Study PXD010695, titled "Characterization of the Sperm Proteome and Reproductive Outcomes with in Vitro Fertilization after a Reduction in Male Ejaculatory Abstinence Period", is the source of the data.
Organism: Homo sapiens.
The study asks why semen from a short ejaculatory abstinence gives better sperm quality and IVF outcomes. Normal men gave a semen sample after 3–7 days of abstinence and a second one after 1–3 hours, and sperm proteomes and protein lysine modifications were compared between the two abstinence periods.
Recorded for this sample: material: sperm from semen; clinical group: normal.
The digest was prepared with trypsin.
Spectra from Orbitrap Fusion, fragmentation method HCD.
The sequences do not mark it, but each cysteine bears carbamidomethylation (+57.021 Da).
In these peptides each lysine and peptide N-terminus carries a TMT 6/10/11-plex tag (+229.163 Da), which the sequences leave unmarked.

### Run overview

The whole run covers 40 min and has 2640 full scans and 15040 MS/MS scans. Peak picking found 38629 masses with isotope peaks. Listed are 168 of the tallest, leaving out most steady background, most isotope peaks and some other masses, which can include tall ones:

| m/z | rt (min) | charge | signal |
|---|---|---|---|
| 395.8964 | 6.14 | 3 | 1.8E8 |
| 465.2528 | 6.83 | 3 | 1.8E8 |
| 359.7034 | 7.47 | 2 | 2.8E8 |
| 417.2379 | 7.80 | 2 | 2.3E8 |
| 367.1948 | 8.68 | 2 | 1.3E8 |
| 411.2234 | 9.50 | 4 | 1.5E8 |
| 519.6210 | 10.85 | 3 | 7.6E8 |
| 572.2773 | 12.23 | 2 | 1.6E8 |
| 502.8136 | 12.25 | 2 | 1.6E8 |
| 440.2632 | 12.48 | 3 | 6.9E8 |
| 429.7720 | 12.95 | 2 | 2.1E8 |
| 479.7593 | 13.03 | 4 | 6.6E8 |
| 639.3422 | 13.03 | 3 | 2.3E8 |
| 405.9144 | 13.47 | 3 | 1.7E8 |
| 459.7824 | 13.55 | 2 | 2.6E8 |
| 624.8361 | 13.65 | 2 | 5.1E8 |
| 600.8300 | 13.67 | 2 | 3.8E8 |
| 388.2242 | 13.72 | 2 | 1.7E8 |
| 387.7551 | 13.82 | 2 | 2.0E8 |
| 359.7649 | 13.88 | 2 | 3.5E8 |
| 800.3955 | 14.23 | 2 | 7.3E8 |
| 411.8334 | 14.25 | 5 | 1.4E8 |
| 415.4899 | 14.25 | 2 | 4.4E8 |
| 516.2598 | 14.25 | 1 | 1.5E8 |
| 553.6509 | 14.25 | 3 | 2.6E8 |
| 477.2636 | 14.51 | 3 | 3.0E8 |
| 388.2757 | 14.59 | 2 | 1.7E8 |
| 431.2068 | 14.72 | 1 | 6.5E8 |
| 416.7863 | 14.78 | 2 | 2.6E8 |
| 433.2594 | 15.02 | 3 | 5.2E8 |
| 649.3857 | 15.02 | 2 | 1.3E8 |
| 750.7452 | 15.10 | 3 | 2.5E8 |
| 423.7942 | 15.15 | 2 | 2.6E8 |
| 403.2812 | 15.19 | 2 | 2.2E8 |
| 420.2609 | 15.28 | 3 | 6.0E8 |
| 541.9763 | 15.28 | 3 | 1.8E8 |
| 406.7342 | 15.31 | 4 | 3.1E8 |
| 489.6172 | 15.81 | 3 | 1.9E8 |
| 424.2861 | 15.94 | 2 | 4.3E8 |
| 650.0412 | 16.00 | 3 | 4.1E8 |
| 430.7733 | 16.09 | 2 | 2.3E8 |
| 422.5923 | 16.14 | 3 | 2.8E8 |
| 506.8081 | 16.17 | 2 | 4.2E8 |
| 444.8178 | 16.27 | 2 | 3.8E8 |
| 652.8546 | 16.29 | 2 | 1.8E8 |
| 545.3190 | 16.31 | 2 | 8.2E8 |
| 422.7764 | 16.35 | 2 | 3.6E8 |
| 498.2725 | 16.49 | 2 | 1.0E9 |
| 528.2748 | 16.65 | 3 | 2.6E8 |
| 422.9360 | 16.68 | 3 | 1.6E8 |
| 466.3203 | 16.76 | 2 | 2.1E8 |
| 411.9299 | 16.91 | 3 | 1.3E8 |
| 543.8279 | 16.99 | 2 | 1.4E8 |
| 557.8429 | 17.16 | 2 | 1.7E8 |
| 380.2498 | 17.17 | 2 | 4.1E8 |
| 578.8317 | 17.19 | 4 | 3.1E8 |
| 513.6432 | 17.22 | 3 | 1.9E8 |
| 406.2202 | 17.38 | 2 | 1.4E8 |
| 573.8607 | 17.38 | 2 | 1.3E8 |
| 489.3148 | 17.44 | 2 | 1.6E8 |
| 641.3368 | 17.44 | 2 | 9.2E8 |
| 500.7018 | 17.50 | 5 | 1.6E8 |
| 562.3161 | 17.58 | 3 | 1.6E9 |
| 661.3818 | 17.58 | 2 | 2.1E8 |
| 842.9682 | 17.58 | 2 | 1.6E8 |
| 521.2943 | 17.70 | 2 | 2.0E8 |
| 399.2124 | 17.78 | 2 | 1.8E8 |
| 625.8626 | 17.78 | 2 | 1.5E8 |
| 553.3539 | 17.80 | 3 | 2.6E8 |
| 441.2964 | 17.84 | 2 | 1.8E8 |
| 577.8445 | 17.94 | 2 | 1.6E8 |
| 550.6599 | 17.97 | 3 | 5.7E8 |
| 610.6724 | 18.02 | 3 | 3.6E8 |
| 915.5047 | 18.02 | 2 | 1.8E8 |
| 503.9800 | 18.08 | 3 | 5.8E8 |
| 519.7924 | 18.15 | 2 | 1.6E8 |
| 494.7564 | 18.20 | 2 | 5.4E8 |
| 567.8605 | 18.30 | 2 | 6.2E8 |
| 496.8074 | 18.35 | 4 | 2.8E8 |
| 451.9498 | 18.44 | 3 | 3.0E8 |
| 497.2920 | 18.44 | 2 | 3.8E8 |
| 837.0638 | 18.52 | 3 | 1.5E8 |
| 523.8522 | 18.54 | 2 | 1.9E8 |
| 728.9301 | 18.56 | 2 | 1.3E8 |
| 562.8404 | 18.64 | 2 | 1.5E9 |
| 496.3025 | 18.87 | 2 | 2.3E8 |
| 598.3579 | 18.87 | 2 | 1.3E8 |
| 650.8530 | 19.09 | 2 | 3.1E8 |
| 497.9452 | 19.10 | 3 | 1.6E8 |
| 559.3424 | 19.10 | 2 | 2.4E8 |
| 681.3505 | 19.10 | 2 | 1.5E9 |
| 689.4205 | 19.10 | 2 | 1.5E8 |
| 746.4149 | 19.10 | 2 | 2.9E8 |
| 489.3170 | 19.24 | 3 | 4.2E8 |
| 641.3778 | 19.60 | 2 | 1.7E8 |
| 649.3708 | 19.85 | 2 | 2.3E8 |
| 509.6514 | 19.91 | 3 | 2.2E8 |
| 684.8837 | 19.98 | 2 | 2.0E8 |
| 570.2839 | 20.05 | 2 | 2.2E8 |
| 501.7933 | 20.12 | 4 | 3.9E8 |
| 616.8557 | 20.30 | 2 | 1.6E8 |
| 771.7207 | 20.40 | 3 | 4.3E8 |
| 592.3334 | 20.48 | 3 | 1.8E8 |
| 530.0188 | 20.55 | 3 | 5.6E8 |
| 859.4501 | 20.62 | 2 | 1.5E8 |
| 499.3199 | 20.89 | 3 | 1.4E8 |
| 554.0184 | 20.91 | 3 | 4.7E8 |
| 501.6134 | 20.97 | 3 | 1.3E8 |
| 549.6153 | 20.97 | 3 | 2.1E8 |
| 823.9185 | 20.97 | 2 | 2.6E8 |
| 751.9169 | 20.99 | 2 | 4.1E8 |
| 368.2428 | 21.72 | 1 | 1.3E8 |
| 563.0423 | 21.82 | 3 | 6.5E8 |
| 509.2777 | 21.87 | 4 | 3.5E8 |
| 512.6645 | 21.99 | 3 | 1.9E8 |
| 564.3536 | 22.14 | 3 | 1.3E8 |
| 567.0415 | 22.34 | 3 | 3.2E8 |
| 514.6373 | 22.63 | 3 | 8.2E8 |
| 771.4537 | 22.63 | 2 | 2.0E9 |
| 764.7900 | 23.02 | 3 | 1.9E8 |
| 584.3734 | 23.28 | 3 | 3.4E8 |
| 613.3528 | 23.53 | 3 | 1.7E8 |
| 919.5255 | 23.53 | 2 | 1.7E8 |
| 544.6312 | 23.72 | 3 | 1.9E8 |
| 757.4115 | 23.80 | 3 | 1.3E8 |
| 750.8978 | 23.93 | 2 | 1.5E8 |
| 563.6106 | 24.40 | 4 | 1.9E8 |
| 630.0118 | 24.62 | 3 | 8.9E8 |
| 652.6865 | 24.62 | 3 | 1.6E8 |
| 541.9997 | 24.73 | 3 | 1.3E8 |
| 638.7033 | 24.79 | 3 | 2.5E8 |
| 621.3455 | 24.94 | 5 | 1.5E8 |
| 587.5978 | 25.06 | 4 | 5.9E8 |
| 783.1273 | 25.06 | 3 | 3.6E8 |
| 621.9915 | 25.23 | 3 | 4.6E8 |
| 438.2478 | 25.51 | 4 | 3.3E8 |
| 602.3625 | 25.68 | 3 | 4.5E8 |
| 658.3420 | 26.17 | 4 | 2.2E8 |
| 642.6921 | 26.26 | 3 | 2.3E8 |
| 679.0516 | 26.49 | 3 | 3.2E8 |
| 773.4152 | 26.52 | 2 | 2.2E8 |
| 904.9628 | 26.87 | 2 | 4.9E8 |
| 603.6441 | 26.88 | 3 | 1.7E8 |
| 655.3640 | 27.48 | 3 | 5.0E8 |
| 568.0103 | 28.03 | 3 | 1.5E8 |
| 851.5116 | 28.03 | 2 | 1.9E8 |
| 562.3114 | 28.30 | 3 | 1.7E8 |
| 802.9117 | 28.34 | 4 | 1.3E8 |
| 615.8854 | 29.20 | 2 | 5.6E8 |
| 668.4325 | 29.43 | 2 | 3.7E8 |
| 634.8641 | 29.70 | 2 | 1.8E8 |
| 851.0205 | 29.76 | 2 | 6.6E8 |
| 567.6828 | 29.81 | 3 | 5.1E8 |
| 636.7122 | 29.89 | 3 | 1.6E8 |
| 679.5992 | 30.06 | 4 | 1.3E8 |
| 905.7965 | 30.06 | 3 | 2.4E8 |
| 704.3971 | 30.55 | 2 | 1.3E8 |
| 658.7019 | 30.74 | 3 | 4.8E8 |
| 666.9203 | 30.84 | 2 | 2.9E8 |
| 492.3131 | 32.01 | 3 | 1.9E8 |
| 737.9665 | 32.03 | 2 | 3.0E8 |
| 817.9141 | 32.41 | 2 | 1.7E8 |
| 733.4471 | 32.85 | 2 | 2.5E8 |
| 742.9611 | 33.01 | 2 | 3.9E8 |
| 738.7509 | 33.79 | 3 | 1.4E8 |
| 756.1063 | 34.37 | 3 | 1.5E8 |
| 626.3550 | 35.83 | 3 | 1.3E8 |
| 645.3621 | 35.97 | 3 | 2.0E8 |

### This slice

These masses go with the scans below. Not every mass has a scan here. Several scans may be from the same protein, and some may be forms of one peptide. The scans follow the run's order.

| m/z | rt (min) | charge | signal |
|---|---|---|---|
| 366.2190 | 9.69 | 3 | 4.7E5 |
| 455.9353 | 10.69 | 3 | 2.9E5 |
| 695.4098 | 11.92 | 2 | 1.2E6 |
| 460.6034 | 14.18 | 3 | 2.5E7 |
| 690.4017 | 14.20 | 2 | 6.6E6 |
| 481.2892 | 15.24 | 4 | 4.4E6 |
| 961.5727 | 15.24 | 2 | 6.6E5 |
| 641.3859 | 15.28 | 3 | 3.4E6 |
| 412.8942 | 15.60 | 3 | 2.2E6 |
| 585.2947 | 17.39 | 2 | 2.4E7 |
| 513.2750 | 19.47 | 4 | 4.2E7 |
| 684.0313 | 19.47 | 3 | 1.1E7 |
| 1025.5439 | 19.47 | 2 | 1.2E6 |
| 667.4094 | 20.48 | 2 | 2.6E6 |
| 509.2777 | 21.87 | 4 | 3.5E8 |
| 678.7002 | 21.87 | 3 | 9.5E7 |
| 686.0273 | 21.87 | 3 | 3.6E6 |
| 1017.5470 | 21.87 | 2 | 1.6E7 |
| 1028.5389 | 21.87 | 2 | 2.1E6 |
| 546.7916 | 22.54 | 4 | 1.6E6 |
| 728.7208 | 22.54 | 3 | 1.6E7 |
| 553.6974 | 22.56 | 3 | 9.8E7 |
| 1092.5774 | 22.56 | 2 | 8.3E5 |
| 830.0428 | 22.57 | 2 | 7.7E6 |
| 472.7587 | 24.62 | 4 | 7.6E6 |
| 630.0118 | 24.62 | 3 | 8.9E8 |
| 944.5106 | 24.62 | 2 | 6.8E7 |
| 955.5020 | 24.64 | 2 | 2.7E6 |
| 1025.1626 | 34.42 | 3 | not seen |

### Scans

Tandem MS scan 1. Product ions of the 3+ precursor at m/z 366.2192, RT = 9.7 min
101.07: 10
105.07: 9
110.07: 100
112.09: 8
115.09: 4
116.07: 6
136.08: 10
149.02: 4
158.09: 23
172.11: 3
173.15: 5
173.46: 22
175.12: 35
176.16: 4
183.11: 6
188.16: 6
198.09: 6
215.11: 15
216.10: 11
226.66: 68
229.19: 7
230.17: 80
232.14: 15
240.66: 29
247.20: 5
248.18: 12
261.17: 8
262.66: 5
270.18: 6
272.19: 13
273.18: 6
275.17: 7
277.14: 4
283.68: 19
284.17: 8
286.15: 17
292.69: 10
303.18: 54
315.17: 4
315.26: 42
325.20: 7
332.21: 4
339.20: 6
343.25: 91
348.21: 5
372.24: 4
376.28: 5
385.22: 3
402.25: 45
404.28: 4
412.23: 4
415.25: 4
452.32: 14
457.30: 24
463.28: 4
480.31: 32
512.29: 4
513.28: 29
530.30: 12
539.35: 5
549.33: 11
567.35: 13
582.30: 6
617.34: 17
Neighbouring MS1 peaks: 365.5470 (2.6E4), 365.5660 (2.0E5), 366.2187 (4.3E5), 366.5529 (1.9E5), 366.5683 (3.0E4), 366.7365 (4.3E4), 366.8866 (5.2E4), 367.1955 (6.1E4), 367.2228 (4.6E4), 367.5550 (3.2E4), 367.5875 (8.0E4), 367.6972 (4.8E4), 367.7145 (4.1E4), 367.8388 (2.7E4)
Fragment ions: 101.07 immonium Q; 110.07 immonium H; 112.09 immonium R-NH3; 158.09 y(1)-NH3; 175.12 y(1); 198.09 int SQ-H2O; 215.11 y(2)-NH3; 216.10 int SQ; 230.17 intact tag; 232.14 y(2); 240.66 b(2) 2+; 275.17 b(3)-H2O 2+; 284.17 b(3) 2+; 286.15 y(3)-NH3; 303.18 y(3); 315.17 int SQV; 315.26 a(1); 339.20 b(4)-H2O 2+; 343.25 b(1); 348.21 b(4) 2+; 385.22 y(4)-NH3; 402.25 y(4); 452.32 a(2); 480.31 b(2); 513.28 y(5)-NH3; 530.30 y(5); 539.35 a(3); 549.33 b(3)-H2O; 567.35 b(3); 617.34 y(6)
Proposed peptide: LHSQVAGR
Confidence: 99%
Runners-up: -
From: Ropporin-1A (ROPN1, Q9HAT0) (or a close relative)

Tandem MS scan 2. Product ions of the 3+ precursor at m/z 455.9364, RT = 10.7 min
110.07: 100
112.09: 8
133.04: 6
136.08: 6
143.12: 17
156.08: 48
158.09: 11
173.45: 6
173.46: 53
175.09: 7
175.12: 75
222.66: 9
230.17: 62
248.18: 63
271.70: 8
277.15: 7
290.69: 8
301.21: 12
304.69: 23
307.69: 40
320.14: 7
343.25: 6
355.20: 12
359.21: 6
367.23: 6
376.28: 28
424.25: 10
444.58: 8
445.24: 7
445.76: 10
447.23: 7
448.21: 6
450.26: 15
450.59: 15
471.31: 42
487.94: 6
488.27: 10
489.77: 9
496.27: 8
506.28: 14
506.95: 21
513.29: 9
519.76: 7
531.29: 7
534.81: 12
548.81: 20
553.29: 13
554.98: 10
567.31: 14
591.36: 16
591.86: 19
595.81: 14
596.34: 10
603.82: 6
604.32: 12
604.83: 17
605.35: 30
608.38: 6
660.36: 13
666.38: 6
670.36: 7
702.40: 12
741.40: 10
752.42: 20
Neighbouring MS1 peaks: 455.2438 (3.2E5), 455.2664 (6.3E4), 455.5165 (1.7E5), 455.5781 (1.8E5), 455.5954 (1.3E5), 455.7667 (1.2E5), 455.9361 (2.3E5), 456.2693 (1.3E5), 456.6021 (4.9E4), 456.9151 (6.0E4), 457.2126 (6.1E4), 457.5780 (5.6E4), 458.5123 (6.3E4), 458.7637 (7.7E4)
Fragment ions: 110.07 immonium H; 112.09 immonium R-NH3; 158.09 y(1)-NH3; 175.12 y(1); 222.66 y(3) 2+; 230.17 intact tag; 304.69 b(3) 2+; 343.25 b(1); 450.26 precursor-NH3 3+; 450.59 precursor-NH3 3+ isotope; 471.31 b(2); 596.34 b(8) 2+; 608.38 b(3); 670.36 y(5)-NH3; 741.40 y(6)-NH3
Proposed peptide: LQHANELRR
Confidence: 98%
Runners-up: -
From: Cilia- and flagella-associated protein 45 (CFAP45, Q9UL16)

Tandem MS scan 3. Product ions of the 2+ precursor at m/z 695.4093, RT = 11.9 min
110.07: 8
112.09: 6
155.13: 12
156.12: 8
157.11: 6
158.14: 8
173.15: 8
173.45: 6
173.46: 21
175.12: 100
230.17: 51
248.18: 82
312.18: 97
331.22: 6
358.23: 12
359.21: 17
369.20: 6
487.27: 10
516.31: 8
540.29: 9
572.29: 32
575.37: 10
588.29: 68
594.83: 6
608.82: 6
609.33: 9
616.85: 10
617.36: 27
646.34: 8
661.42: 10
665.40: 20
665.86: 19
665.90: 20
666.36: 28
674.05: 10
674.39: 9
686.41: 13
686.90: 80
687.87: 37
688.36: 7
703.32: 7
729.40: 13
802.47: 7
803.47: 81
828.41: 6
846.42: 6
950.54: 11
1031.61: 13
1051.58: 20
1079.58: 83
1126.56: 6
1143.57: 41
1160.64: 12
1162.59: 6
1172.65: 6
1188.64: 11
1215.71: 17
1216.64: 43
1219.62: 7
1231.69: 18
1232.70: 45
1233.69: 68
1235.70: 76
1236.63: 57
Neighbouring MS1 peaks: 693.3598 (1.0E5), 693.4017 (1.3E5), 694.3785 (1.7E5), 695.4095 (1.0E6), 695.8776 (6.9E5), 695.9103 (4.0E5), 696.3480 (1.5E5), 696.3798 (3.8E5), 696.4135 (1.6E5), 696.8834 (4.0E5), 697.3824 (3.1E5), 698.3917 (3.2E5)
Fragment ions: none made
Proposed peptide: no confident match

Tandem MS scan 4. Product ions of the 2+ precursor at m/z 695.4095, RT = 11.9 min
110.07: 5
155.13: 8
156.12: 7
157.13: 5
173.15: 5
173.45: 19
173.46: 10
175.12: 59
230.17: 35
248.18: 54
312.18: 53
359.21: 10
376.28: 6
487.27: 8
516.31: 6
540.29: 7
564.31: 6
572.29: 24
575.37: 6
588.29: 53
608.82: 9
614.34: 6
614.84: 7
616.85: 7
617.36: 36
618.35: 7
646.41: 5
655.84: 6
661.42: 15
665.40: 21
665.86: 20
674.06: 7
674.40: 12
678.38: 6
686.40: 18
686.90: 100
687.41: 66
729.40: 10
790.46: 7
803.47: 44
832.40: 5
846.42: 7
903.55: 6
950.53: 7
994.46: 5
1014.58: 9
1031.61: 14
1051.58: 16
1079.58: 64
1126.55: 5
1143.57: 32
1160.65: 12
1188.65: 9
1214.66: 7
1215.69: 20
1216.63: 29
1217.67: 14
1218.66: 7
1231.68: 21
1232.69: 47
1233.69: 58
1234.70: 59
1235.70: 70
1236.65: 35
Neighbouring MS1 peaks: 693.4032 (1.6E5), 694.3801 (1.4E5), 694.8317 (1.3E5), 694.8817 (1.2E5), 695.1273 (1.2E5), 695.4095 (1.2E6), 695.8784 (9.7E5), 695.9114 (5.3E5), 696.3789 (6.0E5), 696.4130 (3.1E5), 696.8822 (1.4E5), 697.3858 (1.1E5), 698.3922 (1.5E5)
Fragment ions: 175.12 y(1); 230.17 intact tag; 359.21 b(1); 487.27 b(2); 516.31 y(6) 2+; 661.42 y(3); 686.40 precursor-H2O 2+; 686.90 precursor-NH3 2+; 729.40 b(4); 790.46 y(4); 903.55 y(5); 1014.58 y(6)-NH3; 1031.61 y(6); 1215.69 b(6)
Proposed peptide: EQIEKER
Confidence: 65%
Runners-up: other (prob. 35%)
From: Cilia- and flagella-associated protein 45 (CFAP45, Q9UL16), if the peptide is right

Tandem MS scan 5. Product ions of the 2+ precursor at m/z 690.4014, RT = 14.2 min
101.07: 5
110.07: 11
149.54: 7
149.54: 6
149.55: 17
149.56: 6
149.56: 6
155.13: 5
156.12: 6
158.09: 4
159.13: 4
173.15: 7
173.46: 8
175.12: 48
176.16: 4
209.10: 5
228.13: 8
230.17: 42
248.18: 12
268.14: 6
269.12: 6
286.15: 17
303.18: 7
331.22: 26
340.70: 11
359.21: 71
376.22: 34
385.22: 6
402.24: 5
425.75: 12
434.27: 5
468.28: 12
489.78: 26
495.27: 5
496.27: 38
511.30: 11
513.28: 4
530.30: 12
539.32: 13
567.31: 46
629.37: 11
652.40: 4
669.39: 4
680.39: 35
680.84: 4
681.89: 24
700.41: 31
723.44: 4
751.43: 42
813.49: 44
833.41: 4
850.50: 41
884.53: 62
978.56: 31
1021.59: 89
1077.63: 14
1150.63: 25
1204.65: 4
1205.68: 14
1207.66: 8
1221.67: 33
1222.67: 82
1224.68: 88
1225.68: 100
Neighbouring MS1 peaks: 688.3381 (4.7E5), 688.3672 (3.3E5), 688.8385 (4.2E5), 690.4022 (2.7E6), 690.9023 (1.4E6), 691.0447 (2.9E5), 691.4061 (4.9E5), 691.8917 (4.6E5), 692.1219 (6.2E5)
Fragment ions: 101.07 immonium Q; 110.07 immonium H; 158.09 y(1)-NH3; 175.12 y(1); 209.10 int HA; 228.13 int VQ; 230.17 intact tag; 286.15 y(2)-NH3; 303.18 y(2); 331.22 a(1); 359.21 b(1); 376.22 b(5) 2+; 385.22 y(3)-NH3; 402.24 y(3); 425.75 b(6) 2+; 468.28 a(2); 489.78 b(7) 2+; 496.27 b(2); 511.30 y(9) 2+; 513.28 y(4)-NH3; 530.30 y(4); 539.32 b(8) 2+; 567.31 b(3); 629.37 y(5); 652.40 a(4); 680.39 b(4); 681.89 precursor-NH3 2+; 700.41 y(6); 723.44 a(5); 751.43 b(5); 813.49 y(7); 850.50 b(6); 884.53 y(8); 978.56 b(7); 1021.59 y(9); 1077.63 b(8); 1205.68 b(9)
Proposed peptide: EHALAVQVQR
Confidence: 99%
Runners-up: -
From: Cilia- and flagella-associated protein 45 (CFAP45, Q9UL16)

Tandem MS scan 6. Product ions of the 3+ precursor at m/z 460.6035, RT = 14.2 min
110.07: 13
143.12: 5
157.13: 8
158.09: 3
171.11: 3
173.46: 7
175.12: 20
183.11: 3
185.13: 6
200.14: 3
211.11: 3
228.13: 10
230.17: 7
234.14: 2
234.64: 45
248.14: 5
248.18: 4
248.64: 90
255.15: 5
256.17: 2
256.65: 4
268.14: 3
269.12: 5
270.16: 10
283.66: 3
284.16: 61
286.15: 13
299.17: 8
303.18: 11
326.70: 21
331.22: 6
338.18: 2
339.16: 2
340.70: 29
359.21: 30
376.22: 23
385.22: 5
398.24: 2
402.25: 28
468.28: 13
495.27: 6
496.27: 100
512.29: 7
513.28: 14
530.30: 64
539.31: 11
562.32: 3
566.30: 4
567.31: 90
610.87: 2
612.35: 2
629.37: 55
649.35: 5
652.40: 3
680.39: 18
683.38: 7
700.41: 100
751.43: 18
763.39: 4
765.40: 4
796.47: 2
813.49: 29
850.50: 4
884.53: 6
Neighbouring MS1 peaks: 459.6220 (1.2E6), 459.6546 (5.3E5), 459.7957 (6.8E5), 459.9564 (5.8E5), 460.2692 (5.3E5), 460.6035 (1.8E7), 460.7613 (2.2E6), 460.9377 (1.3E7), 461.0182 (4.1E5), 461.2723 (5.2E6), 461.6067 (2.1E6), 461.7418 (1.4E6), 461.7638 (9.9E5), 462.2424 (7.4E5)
Same neutral mass as scan 5, at another charge and at about the same time. Recurring here: that scan's y(1), y(2), y(3), y(4), y(5), y(6), y(7) and y(8).
Fragment ions: 110.07 immonium H; 143.12 int AV-CO; 157.13 int AL-CO; 158.09 y(1)-NH3; 171.11 int AV; 175.12 y(1); 185.13 int AL; 200.14 int VQ-CO; 228.13 int VQ; 230.17 intact tag; 248.64 b(2) 2+; 256.17 int ALA; 284.16 b(3) 2+; 286.15 y(2)-NH3; 299.17 int AVQ; 303.18 y(2); 331.22 a(1); 340.70 b(4) 2+; 359.21 b(1); 376.22 b(5) 2+; 385.22 y(3)-NH3; 398.24 int AVQV; 402.25 y(3); 468.28 a(2); 496.27 b(2); 512.29 y(4)-H2O; 513.28 y(4)-NH3; 530.30 y(4); 539.31 b(8) 2+; 567.31 b(3); 612.35 y(5)-NH3; 629.37 y(5); 652.40 a(4); 680.39 b(4); 683.38 y(6)-NH3; 700.41 y(6); 751.43 b(5); 796.47 y(7)-NH3; 813.49 y(7); 850.50 b(6); 884.53 y(8)
Proposed peptide: EHALAVQVQR
Confidence: 99%
Runners-up: -
From: Cilia- and flagella-associated protein 45 (CFAP45, Q9UL16)

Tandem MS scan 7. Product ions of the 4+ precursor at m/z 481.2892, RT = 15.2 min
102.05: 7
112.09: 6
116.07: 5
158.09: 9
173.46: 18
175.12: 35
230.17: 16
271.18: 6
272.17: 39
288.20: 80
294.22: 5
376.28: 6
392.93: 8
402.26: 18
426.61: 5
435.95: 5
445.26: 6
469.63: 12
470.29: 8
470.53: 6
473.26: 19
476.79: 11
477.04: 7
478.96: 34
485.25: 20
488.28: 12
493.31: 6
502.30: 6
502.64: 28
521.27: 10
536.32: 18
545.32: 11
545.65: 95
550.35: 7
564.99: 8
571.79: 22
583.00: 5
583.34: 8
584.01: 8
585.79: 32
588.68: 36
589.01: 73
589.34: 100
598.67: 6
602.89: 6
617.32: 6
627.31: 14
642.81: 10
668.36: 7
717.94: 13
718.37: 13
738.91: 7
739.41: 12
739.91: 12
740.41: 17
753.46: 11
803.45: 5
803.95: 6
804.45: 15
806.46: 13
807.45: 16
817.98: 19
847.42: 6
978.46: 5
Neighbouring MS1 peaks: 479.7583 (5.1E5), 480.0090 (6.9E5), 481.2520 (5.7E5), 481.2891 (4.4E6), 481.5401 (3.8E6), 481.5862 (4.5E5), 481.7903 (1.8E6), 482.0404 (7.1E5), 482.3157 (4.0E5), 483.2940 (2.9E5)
Fragment ions: 102.05 immonium E; 112.09 immonium R-NH3; 158.09 y(1)-NH3; 175.12 y(1); 230.17 intact tag; 271.18 y(2)-NH3; 288.20 y(2); 294.22 b(1) 2+; 402.26 b(4) 3+; 435.95 b(5) 3+; 476.79 precursor-H2O 4+; 477.04 precursor-NH3 4+; 478.96 b(6) 3+; 488.28 y(4); 502.64 b(7) 3+; 545.65 b(8) 3+; 583.34 b(9) 3+; 602.89 b(4) 2+; 617.32 y(5); 668.36 y(9) 2+; 717.94 b(6) 2+; 718.37 y(6); 753.46 b(7) 2+; 817.98 b(8) 2+; 847.42 y(7); 978.46 y(8)
Proposed peptide: KKMETEAELR
Confidence: 99%
Runners-up: -
From: Cilia- and flagella-associated protein 45 (CFAP45, Q9UL16)

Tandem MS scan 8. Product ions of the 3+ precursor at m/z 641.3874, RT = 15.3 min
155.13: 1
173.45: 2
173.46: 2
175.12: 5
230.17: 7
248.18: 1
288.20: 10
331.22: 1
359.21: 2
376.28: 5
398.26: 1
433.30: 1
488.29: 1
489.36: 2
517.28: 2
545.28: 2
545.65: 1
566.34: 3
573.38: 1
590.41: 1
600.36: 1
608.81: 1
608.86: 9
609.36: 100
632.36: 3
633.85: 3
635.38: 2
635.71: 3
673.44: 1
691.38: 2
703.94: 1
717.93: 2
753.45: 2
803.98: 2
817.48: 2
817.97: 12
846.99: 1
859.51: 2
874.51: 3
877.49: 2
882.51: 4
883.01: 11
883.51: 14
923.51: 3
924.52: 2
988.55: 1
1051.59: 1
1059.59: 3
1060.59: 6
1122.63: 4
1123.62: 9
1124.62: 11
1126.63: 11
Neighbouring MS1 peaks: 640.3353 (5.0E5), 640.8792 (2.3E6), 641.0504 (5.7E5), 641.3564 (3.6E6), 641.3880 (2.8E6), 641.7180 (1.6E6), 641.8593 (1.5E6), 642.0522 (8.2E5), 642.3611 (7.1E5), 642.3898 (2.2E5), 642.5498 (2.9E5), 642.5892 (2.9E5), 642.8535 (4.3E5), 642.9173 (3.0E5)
Same neutral mass as scan 7, in a different charge state and at about the same time. Recurring here: scan 7's b(6) 2+, b(7) 2+, b(8) 2+, y(1), y(2) and y(4).
Fragment ions: 175.12 y(1); 230.17 intact tag; 288.20 y(2); 488.29 y(4); 635.38 precursor-H2O 3+; 635.71 precursor-NH3 3+; 717.93 b(6) 2+; 753.45 b(7) 2+; 817.97 b(8) 2+; 874.51 b(9) 2+
Proposed peptide: KKMETEAELR
Confidence: 85%
Runners-up: other (prob. 15%)
From: Cilia- and flagella-associated protein 45 (CFAP45, Q9UL16)

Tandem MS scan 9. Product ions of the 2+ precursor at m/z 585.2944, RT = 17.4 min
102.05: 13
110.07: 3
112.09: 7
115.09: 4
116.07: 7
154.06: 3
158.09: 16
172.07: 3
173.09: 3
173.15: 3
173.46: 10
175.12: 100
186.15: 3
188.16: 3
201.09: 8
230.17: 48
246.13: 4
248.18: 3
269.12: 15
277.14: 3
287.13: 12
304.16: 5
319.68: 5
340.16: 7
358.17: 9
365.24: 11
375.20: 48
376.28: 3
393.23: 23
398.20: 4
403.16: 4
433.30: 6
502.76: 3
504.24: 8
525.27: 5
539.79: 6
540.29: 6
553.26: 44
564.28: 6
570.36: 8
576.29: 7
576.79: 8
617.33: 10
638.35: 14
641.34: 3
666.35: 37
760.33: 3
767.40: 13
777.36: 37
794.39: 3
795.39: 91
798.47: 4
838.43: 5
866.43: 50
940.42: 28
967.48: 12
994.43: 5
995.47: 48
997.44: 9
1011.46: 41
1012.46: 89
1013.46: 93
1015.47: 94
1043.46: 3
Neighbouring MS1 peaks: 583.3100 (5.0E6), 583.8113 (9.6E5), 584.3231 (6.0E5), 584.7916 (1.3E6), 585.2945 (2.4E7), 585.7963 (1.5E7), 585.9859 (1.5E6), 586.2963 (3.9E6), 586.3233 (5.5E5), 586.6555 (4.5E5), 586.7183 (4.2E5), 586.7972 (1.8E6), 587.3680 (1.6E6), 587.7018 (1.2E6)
Fragment ions: 102.05 immonium E; 112.09 immonium R-NH3; 158.09 y(1)-NH3; 173.09 int EA-CO; 175.12 y(1); 201.09 int EA; 230.17 intact tag; 287.13 y(2)-NH3; 304.16 y(2); 358.17 y(3)-NH3; 365.24 a(1); 375.20 y(3); 393.23 b(1); 403.16 int CIE; 504.24 y(4); 525.27 a(2); 553.26 b(2); 576.29 precursor-H2O 2+; 576.79 precursor-H2O 2+ isotope; 617.33 y(5); 638.35 a(3); 666.35 b(3); 760.33 y(6)-NH3; 767.40 a(4); 777.36 y(6); 795.39 b(4); 838.43 a(5); 866.43 b(5); 967.48 a(6); 995.47 b(6)
Proposed peptide: YCIEAER
Confidence: 99%
Runners-up: -
From: Cilia- and flagella-associated protein 45 (CFAP45, Q9UL16)

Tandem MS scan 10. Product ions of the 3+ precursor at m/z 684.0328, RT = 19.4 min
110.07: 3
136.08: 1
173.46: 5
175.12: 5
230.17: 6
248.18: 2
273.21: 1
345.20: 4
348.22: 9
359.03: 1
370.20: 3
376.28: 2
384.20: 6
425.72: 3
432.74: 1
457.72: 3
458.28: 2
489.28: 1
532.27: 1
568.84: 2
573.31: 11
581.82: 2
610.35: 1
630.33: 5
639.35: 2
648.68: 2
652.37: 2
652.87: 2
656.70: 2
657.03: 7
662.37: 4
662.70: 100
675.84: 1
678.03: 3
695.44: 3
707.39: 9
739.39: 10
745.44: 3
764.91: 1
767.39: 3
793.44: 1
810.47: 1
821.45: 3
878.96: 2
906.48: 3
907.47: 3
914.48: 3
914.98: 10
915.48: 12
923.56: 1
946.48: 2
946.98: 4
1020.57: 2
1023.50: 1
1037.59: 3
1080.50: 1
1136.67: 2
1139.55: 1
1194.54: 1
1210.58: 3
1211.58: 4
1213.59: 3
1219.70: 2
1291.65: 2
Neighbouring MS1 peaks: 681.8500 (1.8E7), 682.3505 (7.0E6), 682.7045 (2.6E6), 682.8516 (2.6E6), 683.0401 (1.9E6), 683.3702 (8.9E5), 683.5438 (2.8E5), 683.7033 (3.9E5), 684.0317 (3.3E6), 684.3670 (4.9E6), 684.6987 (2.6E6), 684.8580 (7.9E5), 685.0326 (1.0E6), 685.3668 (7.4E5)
Fragment ions: 110.07 immonium H; 136.08 immonium Y; 175.12 y(1); 230.17 intact tag; 345.20 b(1); 348.22 y(3) 2+; 384.20 b(5) 2+; 457.72 b(6) 2+; 458.28 b(2); 568.84 y(7) 2+; 573.31 b(3); 630.33 b(4); 662.70 precursor-CH4SO 3+; 678.03 precursor-H2O 3+; 695.44 y(3); 707.39 y(10)-CH4SO 2+; 739.39 y(10) 2+; 767.39 b(5); 793.44 y(4)-NH3; 810.47 y(4); 923.56 y(5); 1020.57 y(6)-NH3; 1037.59 y(6); 1136.67 y(7); 1219.70 y(8)-CH4SO; 1291.65 b(10)-CH4SO
Proposed peptide: DIDGHM[+15.9949]VNLDKYR
Confidence: 99%
Runners-up: -
From: Phospholipid hydroperoxide glutathione peroxidase GPX4 (GPX4, P36969)

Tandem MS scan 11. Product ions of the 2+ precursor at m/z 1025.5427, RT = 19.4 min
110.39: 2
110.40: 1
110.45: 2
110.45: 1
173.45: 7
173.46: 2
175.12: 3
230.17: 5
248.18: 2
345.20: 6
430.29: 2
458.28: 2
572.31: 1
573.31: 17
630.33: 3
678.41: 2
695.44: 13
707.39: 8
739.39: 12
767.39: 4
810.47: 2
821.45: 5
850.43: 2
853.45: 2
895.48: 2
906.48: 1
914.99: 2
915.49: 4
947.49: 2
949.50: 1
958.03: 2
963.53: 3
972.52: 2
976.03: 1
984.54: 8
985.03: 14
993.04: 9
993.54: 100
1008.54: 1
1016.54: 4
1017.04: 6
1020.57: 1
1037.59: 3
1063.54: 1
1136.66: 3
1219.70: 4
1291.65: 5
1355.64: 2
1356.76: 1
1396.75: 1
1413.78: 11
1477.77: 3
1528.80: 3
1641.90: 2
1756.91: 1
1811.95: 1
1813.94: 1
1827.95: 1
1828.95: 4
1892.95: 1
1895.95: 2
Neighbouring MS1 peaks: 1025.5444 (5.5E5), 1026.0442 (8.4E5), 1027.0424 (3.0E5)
The same neutral mass as scan 10, in a different charge state and at about the same time. Recurring here: that scan's b(4), b(5), y(1), y(3), y(4), y(6), y(7) and y(10) 2+.
Fragment ions: 175.12 y(1); 230.17 intact tag; 345.20 b(1); 430.29 a(2); 458.28 b(2); 573.31 b(3); 630.33 b(4); 678.41 y(3)-NH3; 695.44 y(3); 707.39 y(10)-CH4SO 2+; 739.39 y(10) 2+; 767.39 b(5); 810.47 y(4); 821.45 y(12)-CH4SO 2+; 850.43 b(6)-CH4SO; 853.45 y(12) 2+; 949.50 b(7)-CH4SO; 993.54 precursor-CH4SO 2+; 1016.54 precursor-H2O 2+; 1017.04 precursor-NH3 2+; 1020.57 y(6)-NH3; 1037.59 y(6); 1063.54 b(8)-CH4SO; 1136.66 y(7); 1219.70 y(8)-CH4SO; 1291.65 b(10)-CH4SO; 1355.64 b(10); 1356.76 y(9)-CH4SO; 1413.78 y(10)-CH4SO; 1477.77 y(10); 1528.80 y(11)-CH4SO; 1641.90 y(12)-CH4SO
Proposed peptide: DIDGHM[+15.9949]VNLDKYR
Confidence: 99%
Runners-up: -
From: Phospholipid hydroperoxide glutathione peroxidase GPX4 (GPX4, P36969)

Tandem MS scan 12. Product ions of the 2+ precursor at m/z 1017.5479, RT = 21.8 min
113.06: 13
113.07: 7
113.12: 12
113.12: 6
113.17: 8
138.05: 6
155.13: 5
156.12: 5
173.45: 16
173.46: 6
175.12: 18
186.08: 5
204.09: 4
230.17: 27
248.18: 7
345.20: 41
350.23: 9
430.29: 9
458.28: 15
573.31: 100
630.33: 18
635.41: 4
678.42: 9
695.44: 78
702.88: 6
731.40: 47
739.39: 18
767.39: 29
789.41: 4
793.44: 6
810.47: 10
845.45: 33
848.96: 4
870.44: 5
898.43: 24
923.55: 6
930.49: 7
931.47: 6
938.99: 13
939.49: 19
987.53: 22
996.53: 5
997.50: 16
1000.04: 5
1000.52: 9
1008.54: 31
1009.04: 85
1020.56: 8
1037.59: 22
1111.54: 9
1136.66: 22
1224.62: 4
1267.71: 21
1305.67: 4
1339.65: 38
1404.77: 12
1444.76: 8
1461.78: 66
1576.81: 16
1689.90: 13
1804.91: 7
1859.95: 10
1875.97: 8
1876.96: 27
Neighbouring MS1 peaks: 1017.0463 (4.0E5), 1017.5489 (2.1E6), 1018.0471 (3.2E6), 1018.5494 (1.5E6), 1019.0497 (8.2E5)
Compared with scan 11, this peptide measures about 15.99 Da lighter. The peaks in common include that scan's b(3), b(4), b(5), y(1), y(3), y(4), y(6) and y(7). Moved by the same mass, divided by the ion's charge: that scan's b(10) to 1339.65, y(10) to 1461.78, y(10) 2+ to 731.40, y(12) 2+ to 845.45.
Fragment ions: 175.12 y(1); 230.17 intact tag; 345.20 b(1); 430.29 a(2); 458.28 b(2); 573.31 b(3); 630.33 b(4); 678.42 y(3)-NH3; 695.44 y(3); 702.88 y(9) 2+; 731.40 y(10) 2+; 739.39 a(5); 767.39 b(5); 793.44 y(4)-NH3; 810.47 y(4); 845.45 y(12) 2+; 848.96 b(11) 2+; 870.44 a(6); 898.43 b(6); 923.55 y(5); 930.49 b(12) 2+; 997.50 b(7); 1008.54 precursor-H2O 2+; 1009.04 precursor-NH3 2+; 1020.56 y(6)-NH3; 1037.59 y(6); 1111.54 b(8); 1136.66 y(7); 1224.62 b(9); 1267.71 y(8); 1339.65 b(10); 1404.77 y(9); 1444.76 y(10)-NH3; 1461.78 y(10); 1576.81 y(11); 1689.90 y(12)
Proposed peptide: DIDGHMVNLDKYR
Confidence: 99%
Runners-up: -
From: Phospholipid hydroperoxide glutathione peroxidase GPX4 (GPX4, P36969)

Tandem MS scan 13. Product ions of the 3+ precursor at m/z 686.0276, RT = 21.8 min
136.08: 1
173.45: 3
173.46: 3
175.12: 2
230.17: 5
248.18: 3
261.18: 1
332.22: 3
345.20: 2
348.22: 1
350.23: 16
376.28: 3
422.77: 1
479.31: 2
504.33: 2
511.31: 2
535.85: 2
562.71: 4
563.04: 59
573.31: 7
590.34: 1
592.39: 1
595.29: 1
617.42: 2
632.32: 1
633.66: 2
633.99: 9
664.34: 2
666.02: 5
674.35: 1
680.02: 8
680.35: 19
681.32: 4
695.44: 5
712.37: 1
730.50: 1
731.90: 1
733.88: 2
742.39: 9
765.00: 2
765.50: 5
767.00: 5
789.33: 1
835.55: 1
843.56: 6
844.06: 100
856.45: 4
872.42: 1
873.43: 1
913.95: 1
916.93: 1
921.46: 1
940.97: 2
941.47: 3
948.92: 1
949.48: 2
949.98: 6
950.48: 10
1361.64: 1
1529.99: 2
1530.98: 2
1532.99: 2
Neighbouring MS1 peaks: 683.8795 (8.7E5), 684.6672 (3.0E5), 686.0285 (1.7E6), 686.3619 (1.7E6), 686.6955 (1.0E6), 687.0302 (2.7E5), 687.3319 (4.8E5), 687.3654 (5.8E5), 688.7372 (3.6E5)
Fragment ions: none made
Proposed peptide: none found

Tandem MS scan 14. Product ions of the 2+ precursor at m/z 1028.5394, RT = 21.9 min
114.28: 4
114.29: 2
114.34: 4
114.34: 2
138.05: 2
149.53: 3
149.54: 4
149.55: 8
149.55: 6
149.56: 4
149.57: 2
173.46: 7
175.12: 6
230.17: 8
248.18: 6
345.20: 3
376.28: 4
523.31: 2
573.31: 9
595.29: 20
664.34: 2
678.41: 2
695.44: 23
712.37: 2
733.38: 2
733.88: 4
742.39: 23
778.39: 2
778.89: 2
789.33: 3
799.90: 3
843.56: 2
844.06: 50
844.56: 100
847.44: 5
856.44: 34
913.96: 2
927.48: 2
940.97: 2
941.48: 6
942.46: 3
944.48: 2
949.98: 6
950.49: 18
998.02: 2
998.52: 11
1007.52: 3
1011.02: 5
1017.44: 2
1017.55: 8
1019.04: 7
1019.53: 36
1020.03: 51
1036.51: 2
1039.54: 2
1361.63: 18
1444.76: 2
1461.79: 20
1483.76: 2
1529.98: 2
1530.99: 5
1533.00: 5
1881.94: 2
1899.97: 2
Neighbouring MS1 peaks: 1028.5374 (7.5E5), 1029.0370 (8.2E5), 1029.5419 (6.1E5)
Fragment ions: 175.12 y(1); 230.17 intact tag; 345.20 b(1); 595.29 b(3); 678.41 y(3)-NH3; 695.44 y(3); 799.90 y(11) 2+; 847.44 y(12)-H2O 2+; 856.44 y(12) 2+; 941.48 b(12) 2+; 1019.53 precursor-H2O 2+; 1020.03 precursor-NH3 2+; 1361.63 b(10); 1444.76 y(10)-NH3; 1461.79 y(10); 1881.94 b(12)
Proposed peptide: DIDGHMVNLDKYR plus a sodium ion in place of a proton (+21.982 Da), site not determined
Confidence: 35%
Runners-up: other (prob. 65%)
From: Phospholipid hydroperoxide glutathione peroxidase GPX4 (GPX4, P36969), if the peptide is right

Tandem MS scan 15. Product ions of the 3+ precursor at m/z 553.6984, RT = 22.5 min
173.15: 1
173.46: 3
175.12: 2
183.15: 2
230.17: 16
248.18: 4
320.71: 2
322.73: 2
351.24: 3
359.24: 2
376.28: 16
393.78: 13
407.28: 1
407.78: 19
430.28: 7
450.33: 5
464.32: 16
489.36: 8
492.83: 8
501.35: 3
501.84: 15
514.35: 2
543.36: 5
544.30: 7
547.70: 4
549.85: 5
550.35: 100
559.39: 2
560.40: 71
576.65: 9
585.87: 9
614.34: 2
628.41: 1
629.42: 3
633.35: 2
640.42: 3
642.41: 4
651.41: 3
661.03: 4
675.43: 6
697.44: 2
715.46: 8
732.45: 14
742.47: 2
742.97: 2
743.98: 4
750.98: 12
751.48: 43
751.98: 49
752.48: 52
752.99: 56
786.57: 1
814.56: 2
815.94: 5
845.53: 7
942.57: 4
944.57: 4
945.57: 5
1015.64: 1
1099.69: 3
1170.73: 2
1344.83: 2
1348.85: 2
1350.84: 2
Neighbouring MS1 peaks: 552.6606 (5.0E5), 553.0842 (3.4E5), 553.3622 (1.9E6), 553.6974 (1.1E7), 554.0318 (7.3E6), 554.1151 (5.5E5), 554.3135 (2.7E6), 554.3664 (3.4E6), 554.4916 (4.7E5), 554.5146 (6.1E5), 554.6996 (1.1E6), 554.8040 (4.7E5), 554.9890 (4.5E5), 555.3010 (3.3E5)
Fragment ions: 230.17 intact tag; 322.73 b(2) 2+; 351.24 b(3) 2+; 376.28 y(1); 407.78 b(4) 2+; 464.32 b(5) 2+; 489.36 y(2); 492.83 b(6) 2+; 547.70 precursor-H2O 3+; 550.35 b(7) 2+; 560.40 y(3); 585.87 b(8) 2+; 642.41 b(9) 2+; 675.43 y(4); 732.45 y(5); 786.57 a(4); 814.56 b(4); 845.53 y(6); 1015.64 y(8); 1099.69 b(7); 1170.73 b(8)
Proposed peptide: GKGILGN[+0.9840]AIK
Confidence: 99%
Runners-up: -
From: Phospholipid hydroperoxide glutathione peroxidase GPX4 (GPX4, P36969)

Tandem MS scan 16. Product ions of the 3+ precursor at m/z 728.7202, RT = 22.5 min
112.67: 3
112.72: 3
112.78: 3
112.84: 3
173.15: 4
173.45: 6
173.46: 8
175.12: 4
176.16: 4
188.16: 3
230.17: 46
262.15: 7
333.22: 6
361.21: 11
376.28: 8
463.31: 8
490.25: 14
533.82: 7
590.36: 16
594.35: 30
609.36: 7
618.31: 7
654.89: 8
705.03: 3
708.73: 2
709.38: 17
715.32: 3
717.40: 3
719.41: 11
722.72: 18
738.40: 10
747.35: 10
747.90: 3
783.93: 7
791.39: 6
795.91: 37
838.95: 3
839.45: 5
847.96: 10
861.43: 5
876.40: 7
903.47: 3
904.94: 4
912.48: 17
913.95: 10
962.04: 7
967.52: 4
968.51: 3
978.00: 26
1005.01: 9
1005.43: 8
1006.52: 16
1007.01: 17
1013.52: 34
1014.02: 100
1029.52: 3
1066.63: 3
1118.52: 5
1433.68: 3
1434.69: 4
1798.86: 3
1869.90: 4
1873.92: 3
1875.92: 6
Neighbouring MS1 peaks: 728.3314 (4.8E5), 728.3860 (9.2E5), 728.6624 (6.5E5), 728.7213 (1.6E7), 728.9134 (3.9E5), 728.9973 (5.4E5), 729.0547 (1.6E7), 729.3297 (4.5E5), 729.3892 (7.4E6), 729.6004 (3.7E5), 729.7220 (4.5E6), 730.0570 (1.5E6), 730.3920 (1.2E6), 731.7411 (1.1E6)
Fragment ions: 230.17 intact tag; 333.22 a(1); 361.21 b(1); 376.28 y(1); 463.31 y(2); 490.25 b(2); 533.82 y(5) 2+; 590.36 y(6) 2+; 594.35 y(3); 618.31 b(3); 654.89 y(7) 2+; 709.38 y(4); 719.41 y(8) 2+; 722.72 precursor-H2O 3+; 738.40 b(8) 2+; 747.35 b(4); 783.93 y(9) 2+; 795.91 b(9) 2+; 838.95 y(10)-H2O 2+; 839.45 y(10)-NH3 2+; 847.96 y(10) 2+; 861.43 b(10) 2+; 876.40 b(5); 903.47 y(11)-H2O 2+; 904.94 b(11) 2+; 912.48 y(11) 2+; 1005.43 b(6); 1066.63 y(5); 1118.52 b(7)
Proposed peptide: MEQEEELKDMSK
Confidence: 99%
Runners-up: -
From: Cilia- and flagella-associated protein 45 (CFAP45, Q9UL16)

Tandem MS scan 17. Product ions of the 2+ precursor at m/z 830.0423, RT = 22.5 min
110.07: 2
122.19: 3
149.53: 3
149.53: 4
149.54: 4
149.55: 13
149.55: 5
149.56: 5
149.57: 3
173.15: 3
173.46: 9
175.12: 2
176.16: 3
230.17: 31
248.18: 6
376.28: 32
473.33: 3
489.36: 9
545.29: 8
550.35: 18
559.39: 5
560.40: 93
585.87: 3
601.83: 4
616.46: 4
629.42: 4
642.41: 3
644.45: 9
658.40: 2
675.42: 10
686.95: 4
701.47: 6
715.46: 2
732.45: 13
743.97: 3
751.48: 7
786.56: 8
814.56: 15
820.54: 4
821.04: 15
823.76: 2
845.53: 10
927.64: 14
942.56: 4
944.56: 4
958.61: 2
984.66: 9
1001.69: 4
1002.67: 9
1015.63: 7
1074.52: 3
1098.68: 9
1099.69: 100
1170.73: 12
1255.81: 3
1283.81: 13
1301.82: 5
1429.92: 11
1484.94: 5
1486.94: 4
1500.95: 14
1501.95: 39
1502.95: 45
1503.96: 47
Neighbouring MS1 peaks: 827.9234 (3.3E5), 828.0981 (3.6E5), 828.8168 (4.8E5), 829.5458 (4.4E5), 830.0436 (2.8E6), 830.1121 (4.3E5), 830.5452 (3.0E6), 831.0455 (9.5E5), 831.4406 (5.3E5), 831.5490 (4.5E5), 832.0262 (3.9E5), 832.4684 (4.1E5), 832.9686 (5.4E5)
Same neutral mass as scan 15, in a different charge state and at about the same time. Recurring here: scan 15's b(9) 2+, y(1), y(2), y(3), y(4), y(5), y(6) and y(8).
Fragment ions: 230.17 intact tag; 376.28 y(1); 489.36 y(2); 550.35 b(7) 2+; 560.40 y(3); 585.87 b(8) 2+; 616.46 a(2); 642.41 b(9) 2+; 644.45 b(2); 658.40 y(4)-NH3; 675.42 y(4); 686.95 y(9) 2+; 701.47 b(3); 732.45 y(5); 786.56 a(4); 814.56 b(4); 821.04 precursor-H2O 2+; 845.53 y(6); 927.64 b(5); 958.61 y(7); 984.66 b(6); 1015.63 y(8); 1099.69 b(7); 1170.73 b(8); 1255.81 a(9); 1283.81 b(9)
Proposed peptide: GKGILGN[+0.9840]AIK
Confidence: 99%
Runners-up: -
From: Phospholipid hydroperoxide glutathione peroxidase GPX4 (GPX4, P36969)

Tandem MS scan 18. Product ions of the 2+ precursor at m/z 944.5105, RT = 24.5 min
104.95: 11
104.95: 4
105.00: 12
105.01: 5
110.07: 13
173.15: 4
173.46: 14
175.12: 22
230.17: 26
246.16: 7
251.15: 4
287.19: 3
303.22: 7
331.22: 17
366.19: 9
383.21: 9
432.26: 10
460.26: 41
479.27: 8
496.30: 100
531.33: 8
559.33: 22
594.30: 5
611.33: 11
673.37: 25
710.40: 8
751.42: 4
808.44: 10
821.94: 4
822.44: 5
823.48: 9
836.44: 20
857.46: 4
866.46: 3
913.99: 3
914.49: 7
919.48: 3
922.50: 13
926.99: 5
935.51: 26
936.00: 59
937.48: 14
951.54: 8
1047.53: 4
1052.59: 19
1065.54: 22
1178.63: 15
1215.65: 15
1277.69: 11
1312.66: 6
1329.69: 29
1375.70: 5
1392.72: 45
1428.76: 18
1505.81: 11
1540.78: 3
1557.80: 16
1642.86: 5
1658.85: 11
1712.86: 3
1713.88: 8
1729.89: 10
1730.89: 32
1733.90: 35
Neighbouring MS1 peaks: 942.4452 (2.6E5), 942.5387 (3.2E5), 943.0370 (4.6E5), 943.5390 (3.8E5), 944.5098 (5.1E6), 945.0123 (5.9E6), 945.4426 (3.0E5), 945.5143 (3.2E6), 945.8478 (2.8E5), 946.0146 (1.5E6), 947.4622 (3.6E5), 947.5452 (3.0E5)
Fragment ions: 110.07 immonium H; 175.12 y(1); 230.17 intact tag; 246.16 y(2); 251.15 int LH; 303.22 a(1); 331.22 b(1); 366.19 y(3)-NH3; 383.21 y(3); 432.26 a(2); 460.26 b(2); 479.27 y(4)-NH3; 496.30 y(4); 531.33 a(3); 559.33 b(3); 594.30 y(5)-NH3; 611.33 y(5); 673.37 b(4); 710.40 y(6); 808.44 a(5); 821.94 b(12) 2+; 822.44 b(12) 2+ isotope; 823.48 y(7); 836.44 b(5); 857.46 b(13) 2+; 919.48 b(6)-H2O; 935.51 precursor-H2O 2+; 936.00 precursor-NH3 2+; 937.48 b(6); 951.54 y(8); 1047.53 b(7)-H2O; 1052.59 y(9); 1065.54 b(7); 1178.63 b(8); 1215.65 y(10); 1277.69 b(9); 1312.66 y(11)-NH3; 1329.69 y(11); 1375.70 b(10)-NH3; 1392.72 b(10); 1428.76 y(12); 1505.81 b(11); 1540.78 y(13)-NH3; 1557.80 y(13); 1642.86 b(12)
Proposed peptide: TEVNYTQLVDLHAR
Confidence: 99%
Runners-up: -
From: Phospholipid hydroperoxide glutathione peroxidase GPX4 (GPX4, P36969)

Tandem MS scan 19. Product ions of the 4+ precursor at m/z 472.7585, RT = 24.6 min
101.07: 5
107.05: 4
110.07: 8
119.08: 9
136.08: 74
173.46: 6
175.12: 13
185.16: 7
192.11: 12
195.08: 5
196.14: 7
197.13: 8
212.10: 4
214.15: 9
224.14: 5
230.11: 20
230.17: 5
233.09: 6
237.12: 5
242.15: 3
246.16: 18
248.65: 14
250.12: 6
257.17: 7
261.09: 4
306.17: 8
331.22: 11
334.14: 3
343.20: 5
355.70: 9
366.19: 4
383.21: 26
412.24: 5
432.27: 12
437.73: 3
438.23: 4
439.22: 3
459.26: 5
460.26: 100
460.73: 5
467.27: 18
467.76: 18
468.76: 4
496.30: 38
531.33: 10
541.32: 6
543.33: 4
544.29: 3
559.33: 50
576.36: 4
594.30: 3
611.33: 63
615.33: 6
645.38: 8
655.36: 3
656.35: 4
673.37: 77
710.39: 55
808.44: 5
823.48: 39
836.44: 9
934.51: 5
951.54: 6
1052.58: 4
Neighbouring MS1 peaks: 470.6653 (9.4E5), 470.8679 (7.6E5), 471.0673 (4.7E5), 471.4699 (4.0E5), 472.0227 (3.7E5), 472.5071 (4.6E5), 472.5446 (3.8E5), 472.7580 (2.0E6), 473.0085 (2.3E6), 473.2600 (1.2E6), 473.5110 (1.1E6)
The same neutral mass as scan 18, at another charge and at about the same time. Recurring here: scan 18's y(2), y(3), y(4), y(5), y(6), y(7), y(8) and y(9).
Fragment ions: 101.07 immonium Q; 110.07 immonium H; 136.08 immonium Y; 175.12 y(1); 192.11 y(3) 2+; 212.10 int TQ-H2O; 214.15 int QL-CO; 230.11 int TQ; 230.17 intact tag; 242.15 int QL; 246.16 y(2); 248.65 y(4) 2+; 306.17 y(5) 2+; 331.22 b(1); 343.20 int TQL; 355.70 y(6) 2+; 366.19 y(3)-NH3; 383.21 y(3); 412.24 y(7) 2+; 432.27 a(2); 460.26 b(2); 467.27 y(8)-H2O 2+; 467.76 y(8)-NH3 2+; 496.30 y(4); 531.33 a(3); 541.32 b(3)-H2O; 559.33 b(3); 594.30 y(5)-NH3; 611.33 y(5); 645.38 a(4); 655.36 b(4)-H2O; 656.35 b(4)-NH3; 673.37 b(4); 710.39 y(6); 808.44 a(5); 823.48 y(7); 836.44 b(5); 934.51 y(8)-NH3; 951.54 y(8); 1052.58 y(9)
Proposed peptide: TEVNYTQLVDLHAR
Confidence: 99%
Runners-up: -
From: Phospholipid hydroperoxide glutathione peroxidase GPX4 (GPX4, P36969)

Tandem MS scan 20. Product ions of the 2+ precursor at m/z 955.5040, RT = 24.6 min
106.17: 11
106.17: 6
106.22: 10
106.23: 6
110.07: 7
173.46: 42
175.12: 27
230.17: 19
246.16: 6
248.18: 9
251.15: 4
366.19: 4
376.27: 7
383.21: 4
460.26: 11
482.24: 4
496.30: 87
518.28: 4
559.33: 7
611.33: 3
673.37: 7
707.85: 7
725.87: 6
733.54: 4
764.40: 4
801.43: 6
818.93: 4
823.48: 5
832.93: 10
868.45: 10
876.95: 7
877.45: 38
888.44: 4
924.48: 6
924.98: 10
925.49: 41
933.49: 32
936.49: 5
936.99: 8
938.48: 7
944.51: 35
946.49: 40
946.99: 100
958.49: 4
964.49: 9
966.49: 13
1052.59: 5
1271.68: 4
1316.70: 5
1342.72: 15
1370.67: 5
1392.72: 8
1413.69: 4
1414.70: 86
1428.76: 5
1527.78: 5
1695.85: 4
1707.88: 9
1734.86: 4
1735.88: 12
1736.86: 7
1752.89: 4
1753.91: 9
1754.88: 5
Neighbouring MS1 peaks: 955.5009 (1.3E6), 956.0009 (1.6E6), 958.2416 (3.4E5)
Fragment ions: none made
Proposed peptide: no reliable match

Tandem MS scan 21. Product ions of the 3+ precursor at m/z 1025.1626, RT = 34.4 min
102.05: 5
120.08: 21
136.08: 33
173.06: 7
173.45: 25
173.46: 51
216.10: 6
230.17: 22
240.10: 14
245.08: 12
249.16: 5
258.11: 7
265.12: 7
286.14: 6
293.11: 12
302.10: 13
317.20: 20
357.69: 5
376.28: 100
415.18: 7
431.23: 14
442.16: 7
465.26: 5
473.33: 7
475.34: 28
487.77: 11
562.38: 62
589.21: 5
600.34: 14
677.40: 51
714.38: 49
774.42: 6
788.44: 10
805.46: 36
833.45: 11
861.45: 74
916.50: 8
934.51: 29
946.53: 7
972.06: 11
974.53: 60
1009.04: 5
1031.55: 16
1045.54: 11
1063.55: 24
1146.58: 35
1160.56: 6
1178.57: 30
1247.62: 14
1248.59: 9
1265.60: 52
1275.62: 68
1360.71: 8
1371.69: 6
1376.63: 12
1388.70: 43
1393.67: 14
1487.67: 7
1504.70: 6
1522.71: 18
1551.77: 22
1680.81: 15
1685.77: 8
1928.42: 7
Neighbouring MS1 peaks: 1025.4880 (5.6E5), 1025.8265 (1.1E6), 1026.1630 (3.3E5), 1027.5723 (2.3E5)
Fragment ions: 102.05 immonium E; 120.08 immonium F; 136.08 immonium Y; 173.06 int GD; 216.10 int QS; 230.17 intact tag; 240.10 int EQ-H2O; 245.08 int DE; 258.11 int EQ; 265.12 int YE-CO; 286.14 int LGD; 293.11 int YE; 302.10 int GDE; 317.20 b(1); 376.28 y(1); 415.18 int LGDE; 475.34 y(2); 562.38 y(3); 600.34 b(3); 677.40 y(4); 714.38 b(4); 788.44 y(5)-NH3; 805.46 y(5); 833.45 a(5); 861.45 b(5); 916.50 y(6)-H2O; 934.51 y(6); 946.53 a(6); 974.53 b(6); 1031.55 b(7); 1045.54 y(7)-H2O; 1063.55 y(7); 1146.58 b(8); 1160.56 y(8)-H2O; 1178.57 y(8); 1265.60 y(9); 1275.62 b(9); 1360.71 a(10); 1371.69 b(10)-NH3; 1376.63 y(10)-NH3; 1388.70 b(10); 1393.67 y(10); 1504.70 y(11)-H2O; 1522.71 y(11); 1551.77 b(11); 1680.81 b(12); 1685.77 y(12)
Proposed peptide: SPWNFLGDELYEQSDEEQDSVK
Confidence: 99%
Runners-up: -
From: Putative lipid scramblase CLPTM1 (CLPTM1, O96005)

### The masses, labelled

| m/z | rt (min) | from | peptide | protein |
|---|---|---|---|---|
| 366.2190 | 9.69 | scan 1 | LHSQVAGR | ROPN1 (or a close relative) |
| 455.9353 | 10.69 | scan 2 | LQHANELRR | CFAP45 |
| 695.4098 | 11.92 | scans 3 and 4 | EQIEKER (uncertain) | CFAP45, if the peptide is right |
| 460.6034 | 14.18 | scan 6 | EHALAVQVQR | CFAP45 |
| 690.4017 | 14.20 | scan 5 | EHALAVQVQR | CFAP45 |
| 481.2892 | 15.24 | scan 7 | KKMETEAELR | CFAP45 |
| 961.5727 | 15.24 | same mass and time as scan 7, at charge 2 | KKMETEAELR | CFAP45 |
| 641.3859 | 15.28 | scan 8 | KKMETEAELR | CFAP45 |
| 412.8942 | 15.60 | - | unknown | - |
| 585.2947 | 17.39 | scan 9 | YCIEAER | CFAP45 |
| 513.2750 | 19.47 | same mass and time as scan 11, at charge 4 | DIDGHM[+15.9949]VNLDKYR | GPX4 |
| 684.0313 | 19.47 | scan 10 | DIDGHM[+15.9949]VNLDKYR | GPX4 |
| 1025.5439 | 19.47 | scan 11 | DIDGHM[+15.9949]VNLDKYR | GPX4 |
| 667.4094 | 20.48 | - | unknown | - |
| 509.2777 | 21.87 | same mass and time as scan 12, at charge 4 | DIDGHMVNLDKYR | GPX4 |
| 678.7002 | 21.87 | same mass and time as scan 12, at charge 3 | DIDGHMVNLDKYR | GPX4 |
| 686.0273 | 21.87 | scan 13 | unknown | - |
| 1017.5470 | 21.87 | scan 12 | DIDGHMVNLDKYR | GPX4 |
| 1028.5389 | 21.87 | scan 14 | DIDGHMVNLDKYR with a sodium ion in place of a proton (+21.982 Da); the site is not settled (only a guess) | GPX4, if the peptide is right |
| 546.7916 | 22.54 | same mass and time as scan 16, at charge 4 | MEQEEELKDMSK | CFAP45 |
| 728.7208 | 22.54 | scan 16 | MEQEEELKDMSK | CFAP45 |
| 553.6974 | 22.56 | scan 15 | GKGILGN[+0.9840]AIK | GPX4 |
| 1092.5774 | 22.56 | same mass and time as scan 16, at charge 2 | MEQEEELKDMSK | CFAP45 |
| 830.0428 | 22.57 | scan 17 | GKGILGN[+0.9840]AIK | GPX4 |
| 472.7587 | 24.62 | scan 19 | TEVNYTQLVDLHAR | GPX4 |
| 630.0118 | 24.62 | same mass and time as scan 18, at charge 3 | TEVNYTQLVDLHAR | GPX4 |
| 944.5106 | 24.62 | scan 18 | TEVNYTQLVDLHAR | GPX4 |
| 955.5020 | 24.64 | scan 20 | unknown | - |
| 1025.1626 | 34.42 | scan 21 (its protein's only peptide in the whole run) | SPWNFLGDELYEQSDEEQDSVK | CLPTM1 (rests on one peptide) |

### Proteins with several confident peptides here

- Scans 2, 5, 6, 7, 8, 9 and 16: 5 peptides of Cilia- and flagella-associated protein 45 (CFAP45, Q9UL16). These scans cover residues 185-196, 412-421, 432-441, 472-480 and 534-540 of its 551 residues. Scan 4 may belong here too.
- Scans 10, 11, 12, 15, 17, 18 and 19: 3 peptides of Phospholipid hydroperoxide glutathione peroxidase GPX4 (GPX4, P36969). These scans cover residues 48-60, 76-89 and 153-162 of its 197 residues. Scan 14 may belong here too.